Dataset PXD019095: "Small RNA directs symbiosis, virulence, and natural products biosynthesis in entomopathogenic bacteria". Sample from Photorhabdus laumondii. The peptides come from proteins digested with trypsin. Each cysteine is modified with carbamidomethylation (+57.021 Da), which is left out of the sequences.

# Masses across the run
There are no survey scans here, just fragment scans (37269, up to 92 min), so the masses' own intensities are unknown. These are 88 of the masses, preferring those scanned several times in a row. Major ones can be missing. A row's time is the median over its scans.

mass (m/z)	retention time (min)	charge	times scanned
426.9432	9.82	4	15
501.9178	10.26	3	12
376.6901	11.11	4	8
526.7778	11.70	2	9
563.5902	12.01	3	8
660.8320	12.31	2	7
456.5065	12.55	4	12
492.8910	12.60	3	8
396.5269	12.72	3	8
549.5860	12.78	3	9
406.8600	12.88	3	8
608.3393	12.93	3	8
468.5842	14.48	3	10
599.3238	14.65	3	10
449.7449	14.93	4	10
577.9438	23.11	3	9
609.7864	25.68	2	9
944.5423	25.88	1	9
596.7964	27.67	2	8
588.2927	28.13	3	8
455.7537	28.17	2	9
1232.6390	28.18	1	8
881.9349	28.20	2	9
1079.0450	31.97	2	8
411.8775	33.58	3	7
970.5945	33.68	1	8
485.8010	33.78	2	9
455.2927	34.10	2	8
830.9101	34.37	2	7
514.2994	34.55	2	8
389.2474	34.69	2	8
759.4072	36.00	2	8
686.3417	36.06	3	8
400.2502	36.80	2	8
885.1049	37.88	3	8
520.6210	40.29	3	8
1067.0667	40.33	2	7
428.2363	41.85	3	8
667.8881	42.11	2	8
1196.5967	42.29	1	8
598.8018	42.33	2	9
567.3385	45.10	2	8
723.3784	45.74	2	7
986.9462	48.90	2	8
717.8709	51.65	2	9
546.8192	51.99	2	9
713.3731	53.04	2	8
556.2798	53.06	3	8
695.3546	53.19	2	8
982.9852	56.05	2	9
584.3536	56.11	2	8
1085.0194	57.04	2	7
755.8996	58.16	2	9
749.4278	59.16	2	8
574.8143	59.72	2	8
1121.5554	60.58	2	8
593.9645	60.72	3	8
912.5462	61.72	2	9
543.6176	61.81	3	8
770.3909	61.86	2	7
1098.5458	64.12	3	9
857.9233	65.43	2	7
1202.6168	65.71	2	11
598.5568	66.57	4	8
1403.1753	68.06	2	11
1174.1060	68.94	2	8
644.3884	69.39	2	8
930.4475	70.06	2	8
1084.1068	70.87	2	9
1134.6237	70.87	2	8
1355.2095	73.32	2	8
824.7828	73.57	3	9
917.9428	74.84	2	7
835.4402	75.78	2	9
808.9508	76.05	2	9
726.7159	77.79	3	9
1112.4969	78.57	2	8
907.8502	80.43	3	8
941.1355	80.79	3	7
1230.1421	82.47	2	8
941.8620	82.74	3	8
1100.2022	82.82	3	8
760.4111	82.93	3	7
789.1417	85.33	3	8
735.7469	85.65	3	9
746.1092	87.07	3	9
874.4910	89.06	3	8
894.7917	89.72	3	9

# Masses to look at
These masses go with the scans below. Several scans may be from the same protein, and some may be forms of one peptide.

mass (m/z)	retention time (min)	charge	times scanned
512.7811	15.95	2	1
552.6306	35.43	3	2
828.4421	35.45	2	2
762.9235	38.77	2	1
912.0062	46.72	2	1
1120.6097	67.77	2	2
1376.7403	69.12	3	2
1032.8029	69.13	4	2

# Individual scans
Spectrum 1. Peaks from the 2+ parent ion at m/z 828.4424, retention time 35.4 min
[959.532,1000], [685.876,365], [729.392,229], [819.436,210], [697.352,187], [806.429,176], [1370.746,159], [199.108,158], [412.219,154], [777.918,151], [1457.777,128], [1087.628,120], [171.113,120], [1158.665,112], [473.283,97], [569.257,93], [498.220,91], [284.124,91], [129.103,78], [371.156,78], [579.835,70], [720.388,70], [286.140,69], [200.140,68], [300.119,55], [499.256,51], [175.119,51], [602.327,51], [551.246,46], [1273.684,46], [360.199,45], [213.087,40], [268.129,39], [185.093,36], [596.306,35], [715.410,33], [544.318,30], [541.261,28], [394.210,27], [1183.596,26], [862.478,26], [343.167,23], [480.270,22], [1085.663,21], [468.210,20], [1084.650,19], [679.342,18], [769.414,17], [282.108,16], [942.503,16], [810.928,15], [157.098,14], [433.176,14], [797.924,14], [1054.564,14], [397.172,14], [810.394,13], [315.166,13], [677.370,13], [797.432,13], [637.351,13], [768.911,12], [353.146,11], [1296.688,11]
Peak assignments:
175.119  y1 +R
360.199  y3 +GQ
473.283  y4 +I
602.327  y5 +E
715.410  y6 +I
862.478  y7 +F
959.532  y8 +P
480.270  y8^2
1087.628  y9 +K
544.318  y9^2
1158.665  y10 +A
579.835  y10^2
1273.684  y11 +D
637.351  y11^2
1370.746  y12 +P
685.876  y12^2
1457.777  y13 +S
729.392  y13^2
777.918  y14^2 +P
199.108  b2 +TP
286.140  b3 +S
498.220  b5 +PD
569.257  b6 +A
697.352  b7 +K
1054.564  b10 +PFI
1183.596  b11 +E
1296.688  b12 +I
942.503  y8-NH3
720.388  y13-H2O^2
768.911  y14-H2O^2
268.129  b3-H2O
551.246  b6-H2O
679.342  b7-H2O
171.113  a2
541.261  a6
819.436  precursor-H2O^2
157.098  int PS-CO
185.093  int PS
200.140  int AK
213.087  int PD
282.108  int SPD-H2O
284.124  int PDA
300.119  int SPD
315.166  int DAK
371.156  int SPDA
397.172  int PSPD
412.219  int PDAK
468.210  int PSPDA
596.306  int PSPDAK
769.414  y14-H2O^2 13C
Best hit: TPSPDAKPFIEIGQR
Probability correct: 0.99

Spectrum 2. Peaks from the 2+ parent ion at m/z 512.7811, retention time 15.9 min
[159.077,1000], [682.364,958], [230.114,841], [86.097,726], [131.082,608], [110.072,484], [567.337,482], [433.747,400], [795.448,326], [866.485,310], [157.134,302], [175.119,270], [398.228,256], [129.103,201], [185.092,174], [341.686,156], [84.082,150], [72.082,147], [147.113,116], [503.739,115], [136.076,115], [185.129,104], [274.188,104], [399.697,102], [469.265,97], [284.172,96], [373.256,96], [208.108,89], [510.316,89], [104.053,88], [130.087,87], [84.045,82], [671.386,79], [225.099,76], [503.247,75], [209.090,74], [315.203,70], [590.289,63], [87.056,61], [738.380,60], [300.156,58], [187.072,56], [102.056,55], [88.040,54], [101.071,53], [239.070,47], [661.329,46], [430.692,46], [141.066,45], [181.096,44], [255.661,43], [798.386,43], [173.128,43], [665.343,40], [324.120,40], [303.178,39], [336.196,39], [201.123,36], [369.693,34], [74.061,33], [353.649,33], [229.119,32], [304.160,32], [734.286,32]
Peak assignments:
175.119  y1 +R
274.188  y2 +V
373.256  y3 +V
510.316  y4 +H
567.337  y5 +G
284.172  y5^2
682.364  y6 +D
341.686  y6^2
795.448  y7 +I
398.228  y7^2
866.485  y8 +A
433.747  y8^2
469.265  y9^2 +A
159.077  b2 +SA
230.114  b3 +A
665.343  y6-NH3
141.066  b2-H2O
131.082  a2
157.134  int AI-CO
185.129  int AI
201.123  int ID-CO
229.119  int ID
300.156  int AID
72.082  imm(V)
86.097  imm(L/I)
88.040  imm(D)
110.072  imm(H)
Best hit: SAAIDGHVVR
Probability correct: 0.99

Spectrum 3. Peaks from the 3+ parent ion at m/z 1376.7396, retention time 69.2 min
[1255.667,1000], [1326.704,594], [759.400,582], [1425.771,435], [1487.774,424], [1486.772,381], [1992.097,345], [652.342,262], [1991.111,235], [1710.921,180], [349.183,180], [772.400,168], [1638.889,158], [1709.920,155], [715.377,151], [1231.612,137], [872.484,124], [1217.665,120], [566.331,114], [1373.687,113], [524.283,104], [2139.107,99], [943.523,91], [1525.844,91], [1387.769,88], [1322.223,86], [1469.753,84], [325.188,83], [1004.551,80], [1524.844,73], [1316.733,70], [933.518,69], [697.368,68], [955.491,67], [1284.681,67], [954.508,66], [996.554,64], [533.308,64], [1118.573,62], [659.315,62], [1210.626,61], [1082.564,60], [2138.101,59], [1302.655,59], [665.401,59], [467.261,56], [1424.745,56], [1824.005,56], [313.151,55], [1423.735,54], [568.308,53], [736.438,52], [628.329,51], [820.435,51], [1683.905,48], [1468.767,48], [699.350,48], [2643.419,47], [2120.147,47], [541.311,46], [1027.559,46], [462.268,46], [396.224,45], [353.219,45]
Peak assignments:
349.183  y3 +SSR
462.268  y4 +I
533.308  y5 +A
759.400  y7 +PE
872.484  y8 +L
943.523  y9 +A
1255.667  y12 +PSQ
1326.704  y13 +A
1425.771  y14 +V
1524.844  y15 +V
1638.889  y16 +N
1709.920  y17 +A
1991.111  y20 +PAL
353.219  b4
568.308  b6 +QS
715.377  b7 +F
954.508  b10 +PAA
1082.564  b11 +Q
1210.626  b12 +Q
1373.687  b13 +Y
1486.772  b14 +I
2138.101  b20
697.368  b7-H2O
1468.767  b14-H2O
1469.753  b14-NH3
313.151  int PQS
325.188  int PVQ
396.224  int PVQA
467.261  int PALAN
524.283  int PVQAQ
566.331  int PALANV
652.342  int PVQAQQ
659.315  int PAAQQY
1487.774  b14 13C
1525.844  y15 13C
1710.921  y17 13C
1992.097  y20 13C
2139.107  b20 13C
Best hit: ALAPQSFPAAQQYIPVQAQQPALANVVAPSQALPEAISSR
Probability correct: 0.99

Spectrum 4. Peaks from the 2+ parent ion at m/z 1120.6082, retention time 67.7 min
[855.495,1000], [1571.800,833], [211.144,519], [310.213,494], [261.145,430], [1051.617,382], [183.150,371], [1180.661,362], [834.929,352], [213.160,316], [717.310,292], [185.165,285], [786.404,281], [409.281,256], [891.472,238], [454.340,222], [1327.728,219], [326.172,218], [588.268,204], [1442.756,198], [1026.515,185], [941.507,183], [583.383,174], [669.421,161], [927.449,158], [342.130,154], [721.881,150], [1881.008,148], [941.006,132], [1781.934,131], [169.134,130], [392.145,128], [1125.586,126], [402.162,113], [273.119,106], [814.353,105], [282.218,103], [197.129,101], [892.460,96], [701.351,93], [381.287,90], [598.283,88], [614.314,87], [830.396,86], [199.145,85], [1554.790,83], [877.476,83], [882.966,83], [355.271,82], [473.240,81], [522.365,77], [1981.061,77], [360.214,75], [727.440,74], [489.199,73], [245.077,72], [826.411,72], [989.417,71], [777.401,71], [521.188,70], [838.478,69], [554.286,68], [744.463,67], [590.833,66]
Peak assignments:
261.145  y2 +IE
360.214  y3 +V
669.421  y6 +PLV
355.271  b3 +KIL
454.340  b4 +V
583.383  b5 +E
727.440  b7 +SG
855.495  b8 +Q
1051.617  b10 +PV
1180.661  b11 +E
590.833  b11^2
1327.728  b12 +F
1442.756  b13 +D
721.881  b13^2
1571.800  b14 +E
786.404  b14^2
834.929  b15^2 +P
1781.934  b16 +L
891.472  b16^2
1881.008  b17 +V
941.006  b17^2
777.401  b14-H2O^2
826.411  b15-NH3^2
882.966  b16-NH3^2
169.134  int PV-CO
183.150  int PL-CO
185.165  int LV-CO
197.129  int PV
199.145  int VV
211.144  int PL
213.160  int LV
245.077  int DE
273.119  int SGQ
310.213  int PLV
326.172  int PVE
342.130  int DEP
392.145  int EFD
402.162  int ESGQ
409.281  int PLVV
473.240  int PVEF
489.199  int FDEP
521.188  int EFDE
522.365  int PLVVI
588.268  int PVEFD
717.310  int PVEFDE
941.507  b17^2 13C
Best hit: KILVESGQPVEFDEPLVVIE
Probability correct: 0.99

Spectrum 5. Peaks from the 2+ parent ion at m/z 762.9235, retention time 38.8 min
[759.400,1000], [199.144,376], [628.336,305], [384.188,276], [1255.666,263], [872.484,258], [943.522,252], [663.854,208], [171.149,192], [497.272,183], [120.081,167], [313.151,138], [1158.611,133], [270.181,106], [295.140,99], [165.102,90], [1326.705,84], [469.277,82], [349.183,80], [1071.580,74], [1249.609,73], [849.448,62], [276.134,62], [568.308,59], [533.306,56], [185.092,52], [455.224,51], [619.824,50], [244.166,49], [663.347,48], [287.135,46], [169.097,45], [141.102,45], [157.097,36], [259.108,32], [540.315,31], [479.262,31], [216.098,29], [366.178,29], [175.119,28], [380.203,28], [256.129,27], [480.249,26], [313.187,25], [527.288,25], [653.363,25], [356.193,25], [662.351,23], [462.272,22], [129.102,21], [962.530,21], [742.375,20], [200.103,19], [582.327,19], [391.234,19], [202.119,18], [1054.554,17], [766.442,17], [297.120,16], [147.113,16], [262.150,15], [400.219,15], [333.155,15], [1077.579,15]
Against scan 3, the neutral mass is about 2603.36 Da lighter. The peaks in common include scan 3's y3, y4, y5, y7, y8, y9, y12 and y13.
Peak assignments:
175.119  y1 +R
262.150  y2 +S
349.183  y3 +S
462.272  y4 +I
533.306  y5 +A
662.351  y6 +E
759.400  y7 +P
380.203  y7^2
872.484  y8 +L
943.522  y9 +A
1071.580  y10 +Q
1158.611  y11 +S
1255.666  y12 +P
628.336  y12^2
1326.705  y13 +A
663.854  y13^2
199.144  b2 +VV
270.181  b3 +A
582.327  b6 +PSQ
653.363  b7 +A
766.442  b8 +L
742.375  y7-NH3
1054.554  y10-NH3
527.288  y10-H2O^2
619.824  y12-NH3^2
171.149  a2
141.102  int AP-CO
157.097  int PS-CO
169.097  int AP
185.092  int PS
200.103  int QA
216.098  int SQ
256.129  int APS
287.135  int SQA
295.140  int PSQ-H2O
313.151  int PSQ
313.187  int QAL
384.188  int APSQ
400.219  int SQAL
497.272  int PSQAL
Best hit: VVAPSQALPEAISSR
Probability correct: 0.99

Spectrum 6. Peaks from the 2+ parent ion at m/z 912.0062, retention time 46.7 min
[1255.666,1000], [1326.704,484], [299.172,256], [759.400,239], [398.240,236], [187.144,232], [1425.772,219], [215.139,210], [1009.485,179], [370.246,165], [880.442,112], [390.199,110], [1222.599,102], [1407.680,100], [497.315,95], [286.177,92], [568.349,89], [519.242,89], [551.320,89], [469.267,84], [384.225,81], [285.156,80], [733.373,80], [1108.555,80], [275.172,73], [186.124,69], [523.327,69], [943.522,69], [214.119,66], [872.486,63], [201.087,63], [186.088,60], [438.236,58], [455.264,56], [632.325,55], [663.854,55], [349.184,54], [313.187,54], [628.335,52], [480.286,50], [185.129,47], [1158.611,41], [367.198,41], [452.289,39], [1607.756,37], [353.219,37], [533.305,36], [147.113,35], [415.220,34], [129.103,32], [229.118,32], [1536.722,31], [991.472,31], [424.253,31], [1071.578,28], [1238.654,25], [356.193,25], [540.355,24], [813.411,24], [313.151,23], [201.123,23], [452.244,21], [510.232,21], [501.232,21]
Compared with scan 5, the neutral mass is about 298.17 Da heavier. Shared peaks include scan 5's y8, y9, y10, y11, y12, y12^2, y13 and y13^2. Shifted by that mass: scan 5's b3 to 568.349 (b6 here).
Peak assignments:
349.184  y3 +SSR
533.305  y5 +AI
759.400  y7 +PE
872.486  y8 +L
943.522  y9 +A
1071.578  y10 +Q
1158.611  y11 +S
1255.666  y12 +P
628.335  y12^2
1326.704  y13 +A
663.854  y13^2
1425.772  y14 +V
185.129  b2 +LA
299.172  b3 +N
398.240  b4 +V
568.349  b6 +VA
480.286  b5-NH3
551.320  b6-NH3
370.246  a4
540.355  a6
186.088  int AN
186.124  int NV-CO
201.087  int EA
201.123  int IS
214.119  int NV
285.156  int ANV
313.151  int PSQ
313.187  int NVV
384.225  int ANVV
Best hit: LANVVAPSQALPEAISSR
Probability correct: 0.99

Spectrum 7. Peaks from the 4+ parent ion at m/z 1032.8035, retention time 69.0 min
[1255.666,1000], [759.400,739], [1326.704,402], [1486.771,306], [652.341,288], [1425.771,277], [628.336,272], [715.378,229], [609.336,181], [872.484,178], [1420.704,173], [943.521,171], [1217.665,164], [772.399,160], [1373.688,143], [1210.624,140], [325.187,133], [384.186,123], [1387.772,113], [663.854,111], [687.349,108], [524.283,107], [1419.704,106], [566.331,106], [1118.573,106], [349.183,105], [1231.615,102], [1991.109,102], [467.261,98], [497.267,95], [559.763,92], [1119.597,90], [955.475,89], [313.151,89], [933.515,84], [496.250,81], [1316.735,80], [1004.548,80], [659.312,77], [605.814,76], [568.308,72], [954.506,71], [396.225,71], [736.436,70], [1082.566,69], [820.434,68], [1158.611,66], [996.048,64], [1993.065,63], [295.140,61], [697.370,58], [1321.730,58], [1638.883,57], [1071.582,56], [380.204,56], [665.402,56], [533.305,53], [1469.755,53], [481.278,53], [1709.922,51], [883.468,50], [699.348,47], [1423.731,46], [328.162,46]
The same neutral mass as scan 3, in a different charge state and at about the same time. Recurring here: scan 3's y8, y9, y12, y13, y14, y16, y17 and y20.
Peak assignments:
349.183  y3 +SSR
533.305  y5 +AI
759.400  y7 +PE
380.204  y7^2
872.484  y8 +L
943.521  y9 +A
1071.582  y10 +Q
1158.611  y11 +S
1255.666  y12 +P
628.336  y12^2
1326.704  y13 +A
663.854  y13^2
1425.771  y14 +V
1638.883  y16 +NV
1709.922  y17 +A
1991.109  y20 +PAL
996.048  y20^2
481.278  b5
568.308  b6 +S
715.378  b7 +F
883.468  b9 +PA
954.506  b10 +A
1082.566  b11 +Q
1210.624  b12 +Q
1373.688  b13 +Y
1486.771  b14 +I
697.370  b7-H2O
1469.755  b14-NH3
295.140  int PQS-H2O
313.151  int PQS
325.187  int PVQ
328.162  int AQQ
384.186  int APQS
396.225  int PVQA
467.261  int PALAN
496.250  int PAAQQ
497.267  int PSQAL
524.283  int PVQAQ
566.331  int PALANV
652.341  int PVQAQQ
659.312  int PAAQQY
Best hit: ALAPQSFPAAQQYIPVQAQQPALANVVAPSQALPEAISSR
Probability correct: 0.99

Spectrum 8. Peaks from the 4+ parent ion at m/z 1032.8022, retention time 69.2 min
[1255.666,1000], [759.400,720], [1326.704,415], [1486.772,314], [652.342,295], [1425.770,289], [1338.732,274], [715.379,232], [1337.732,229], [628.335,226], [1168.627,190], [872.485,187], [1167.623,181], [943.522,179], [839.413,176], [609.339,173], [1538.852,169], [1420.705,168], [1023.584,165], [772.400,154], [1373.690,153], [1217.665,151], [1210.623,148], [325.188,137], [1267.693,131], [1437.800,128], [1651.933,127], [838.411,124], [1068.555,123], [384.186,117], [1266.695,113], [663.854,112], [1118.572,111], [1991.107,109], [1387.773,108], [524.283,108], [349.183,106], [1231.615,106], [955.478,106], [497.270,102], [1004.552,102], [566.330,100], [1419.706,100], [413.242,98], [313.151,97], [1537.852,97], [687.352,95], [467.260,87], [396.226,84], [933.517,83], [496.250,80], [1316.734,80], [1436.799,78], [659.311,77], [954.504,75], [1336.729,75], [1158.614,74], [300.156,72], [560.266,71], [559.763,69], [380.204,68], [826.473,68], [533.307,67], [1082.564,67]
The same precursor as scan 7 and at about the same time. The peaks in common include that scan's y9, y11, y12, y12^2, y13, y13^2, y14 and y20.
Peak assignments:
349.183  y3 +SSR
533.307  y5 +AI
759.400  y7 +PE
380.204  y7^2
872.485  y8 +L
943.522  y9 +A
1158.614  y11 +SQ
1255.666  y12 +P
628.335  y12^2
1326.704  y13 +A
663.854  y13^2
1425.770  y14 +V
1991.107  y20
715.379  b7
954.504  b10 +PAA
1082.564  b11 +Q
1210.623  b12 +Q
1373.690  b13 +Y
1486.772  b14 +I
313.151  int PQS
325.188  int PVQ
384.186  int APQS
396.226  int PVQA
467.260  int PALAN
496.250  int PAAQQ
497.270  int PSQAL
524.283  int PVQAQ
566.330  int PALANV
652.342  int PVQAQQ
659.311  int PAAQQY
Best hit: ALAPQSFPAAQQYIPVQAQQPALANVVAPSQALPEAISSR
Probability correct: 0.90
Likely co-fragmented peptide: ELGILTVAVVTKPFNFEGK, charge 2, m/z 1031.58; its peaks: b3 300.156, b4 413.242, y7 838.411, y12 1336.729

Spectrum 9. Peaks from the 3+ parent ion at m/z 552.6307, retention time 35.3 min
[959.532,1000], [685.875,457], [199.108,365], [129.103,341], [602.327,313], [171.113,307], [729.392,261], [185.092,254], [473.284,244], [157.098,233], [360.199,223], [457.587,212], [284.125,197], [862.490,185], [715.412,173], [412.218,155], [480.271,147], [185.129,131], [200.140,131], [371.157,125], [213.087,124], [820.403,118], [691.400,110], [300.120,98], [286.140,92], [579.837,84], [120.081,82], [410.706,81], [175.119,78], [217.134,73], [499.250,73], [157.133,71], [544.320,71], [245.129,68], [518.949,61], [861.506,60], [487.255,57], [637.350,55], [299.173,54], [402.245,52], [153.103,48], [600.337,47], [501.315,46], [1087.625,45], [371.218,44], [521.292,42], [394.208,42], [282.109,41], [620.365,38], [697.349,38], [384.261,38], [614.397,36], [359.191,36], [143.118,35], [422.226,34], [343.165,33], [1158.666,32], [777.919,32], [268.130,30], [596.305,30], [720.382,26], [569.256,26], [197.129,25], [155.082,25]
The same neutral mass as scan 1, in a different charge state and at about the same time. Recurring here: scan 1's y9, y9^2, y10, y10^2, y11^2, y12^2, y13^2 and y14^2.
Peak assignments:
175.119  y1 +R
360.199  y3 +GQ
473.284  y4 +I
602.327  y5 +E
715.412  y6 +I
959.532  y8 +PF
480.271  y8^2
1087.625  y9 +K
544.320  y9^2
1158.666  y10 +A
579.837  y10^2
637.350  y11^2 +D
685.875  y12^2 +P
457.587  y12^3
729.392  y13^2 +S
777.919  y14^2 +P
518.949  y14^3
199.108  b2 +TP
286.140  b3 +S
569.256  b6 +PDA
697.349  b7 +K
720.382  y13-H2O^2
268.130  b3-H2O
171.113  a2
157.098  int PS-CO
185.092  int PS
200.140  int AK
213.087  int PD
217.134  int PF-CO
245.129  int PF
282.109  int SPD-H2O
284.125  int PDA
299.173  int IGQ
300.120  int SPD
371.157  int SPDA
412.218  int PDAK
487.255  int PFIE
596.305  int PSPDAK
600.337  int PFIEI
120.081  imm(F)
Best hit: TPSPDAKPFIEIGQR
Probability correct: 0.99

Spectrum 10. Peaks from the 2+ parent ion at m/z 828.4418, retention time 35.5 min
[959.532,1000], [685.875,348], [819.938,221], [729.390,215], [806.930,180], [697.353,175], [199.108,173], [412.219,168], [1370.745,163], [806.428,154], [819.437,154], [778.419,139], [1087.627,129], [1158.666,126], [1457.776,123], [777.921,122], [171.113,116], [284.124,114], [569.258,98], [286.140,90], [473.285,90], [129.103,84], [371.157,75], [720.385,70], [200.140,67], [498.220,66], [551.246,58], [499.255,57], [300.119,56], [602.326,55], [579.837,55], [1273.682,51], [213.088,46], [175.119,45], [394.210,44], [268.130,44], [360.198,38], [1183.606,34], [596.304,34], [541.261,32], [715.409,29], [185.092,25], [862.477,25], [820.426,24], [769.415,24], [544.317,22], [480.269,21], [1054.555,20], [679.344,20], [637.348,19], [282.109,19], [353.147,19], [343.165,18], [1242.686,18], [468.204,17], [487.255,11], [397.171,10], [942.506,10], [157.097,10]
The same precursor as scan 1 and at about the same time. Shared peaks include that scan's y10^2, y11, y11^2, y12, y12^2, y13, y13^2 and y14^2.
Peak assignments:
175.119  y1 +R
360.198  y3 +GQ
473.285  y4 +I
602.326  y5 +E
715.409  y6 +I
862.477  y7 +F
959.532  y8 +P
480.269  y8^2
1087.627  y9 +K
544.317  y9^2
1158.666  y10 +A
579.837  y10^2
1273.682  y11 +D
637.348  y11^2
1370.745  y12 +P
685.875  y12^2
1457.776  y13 +S
729.390  y13^2
777.921  y14^2 +P
199.108  b2 +TP
286.140  b3 +S
498.220  b5 +PD
569.258  b6 +A
697.353  b7 +K
1054.555  b10 +PFI
1183.606  b11 +E
942.506  y8-NH3
720.385  y13-H2O^2
268.130  b3-H2O
551.246  b6-H2O
679.344  b7-H2O
171.113  a2
541.261  a6
819.437  precursor-H2O^2
157.097  int PS-CO
185.092  int PS
200.140  int AK
213.088  int PD
282.109  int SPD-H2O
284.124  int PDA
300.119  int SPD
371.157  int SPDA
397.171  int PSPD
412.219  int PDAK
468.204  int PSPDA
487.255  int PFIE
596.304  int PSPDAK
778.419  y14^2 13C
819.938  precursor-H2O^2 13C
820.426  precursor-H2O^2 13C2
Best hit: TPSPDAKPFIEIGQR
Probability correct: 0.99

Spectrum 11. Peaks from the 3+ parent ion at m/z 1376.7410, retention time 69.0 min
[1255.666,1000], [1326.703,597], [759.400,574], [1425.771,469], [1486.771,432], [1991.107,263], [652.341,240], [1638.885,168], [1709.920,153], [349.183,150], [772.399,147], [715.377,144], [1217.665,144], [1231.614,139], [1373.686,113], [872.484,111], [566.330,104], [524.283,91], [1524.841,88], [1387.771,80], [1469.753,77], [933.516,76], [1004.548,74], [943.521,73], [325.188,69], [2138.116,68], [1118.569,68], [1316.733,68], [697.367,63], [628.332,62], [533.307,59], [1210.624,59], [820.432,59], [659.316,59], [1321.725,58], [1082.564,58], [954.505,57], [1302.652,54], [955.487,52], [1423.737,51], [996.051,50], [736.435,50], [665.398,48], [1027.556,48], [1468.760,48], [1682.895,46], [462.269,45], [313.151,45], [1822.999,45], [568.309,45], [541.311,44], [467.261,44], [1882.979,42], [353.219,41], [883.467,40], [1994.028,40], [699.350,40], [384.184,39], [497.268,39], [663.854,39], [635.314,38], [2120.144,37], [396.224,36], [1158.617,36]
The same precursor as scan 3 and at about the same time. Shared peaks include scan 3's y9, y12, y13, y14, y15, y16, y17 and y20.
Peak assignments:
349.183  y3 +SSR
462.269  y4 +I
533.307  y5 +A
759.400  y7 +PE
872.484  y8 +L
943.521  y9 +A
1158.617  y11 +SQ
1255.666  y12 +P
628.332  y12^2
1326.703  y13 +A
663.854  y13^2
1425.771  y14 +V
1524.841  y15 +V
1638.885  y16 +N
1709.920  y17 +A
1822.999  y18 +L
1991.107  y20 +PA
996.051  y20^2
1321.725  y26^2
353.219  b4
568.309  b6 +QS
715.377  b7 +F
883.467  b9 +PA
954.505  b10 +A
1082.564  b11 +Q
1210.624  b12 +Q
1373.686  b13 +Y
1486.771  b14 +I
1682.895  b16 +PV
2138.116  b20
697.367  b7-H2O
1468.760  b14-H2O
1469.753  b14-NH3
313.151  int PQS
325.188  int PVQ
384.184  int APQS
396.224  int PVQA
467.261  int PALAN
497.268  int PSQAL
524.283  int PVQAQ
566.330  int PALANV
652.341  int PVQAQQ
659.316  int PAAQQY
Best hit: ALAPQSFPAAQQYIPVQAQQPALANVVAPSQALPEAISSR
Probability correct: 0.99

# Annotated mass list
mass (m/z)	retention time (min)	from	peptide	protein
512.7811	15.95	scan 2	SAAIDGHVVR	accB
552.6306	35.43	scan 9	TPSPDAKPFIEIGQR	accB
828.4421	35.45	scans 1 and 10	TPSPDAKPFIEIGQR	accB
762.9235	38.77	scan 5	VVAPSQALPEAISSR	accB
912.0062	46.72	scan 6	LANVVAPSQALPEAISSR	accB
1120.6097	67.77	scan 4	KILVESGQPVEFDEPLVVIE	accB
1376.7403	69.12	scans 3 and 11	ALAPQSFPAAQQYIPVQAQQPALANVVAPSQALPEAISSR	accB
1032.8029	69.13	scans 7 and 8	ALAPQSFPAAQQYIPVQAQQPALANVVAPSQALPEAISSR	accB

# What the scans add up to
- Scans 1, 2, 3, 4, 5, 6, 7, 8, 9, 10 and 11: 6 peptides of Biotin carboxyl carrier protein of acetyl-CoA carboxylase (accB, Q7N029). These scans cover residues 35-84, 94-108 and 137-156 of its 156 residues.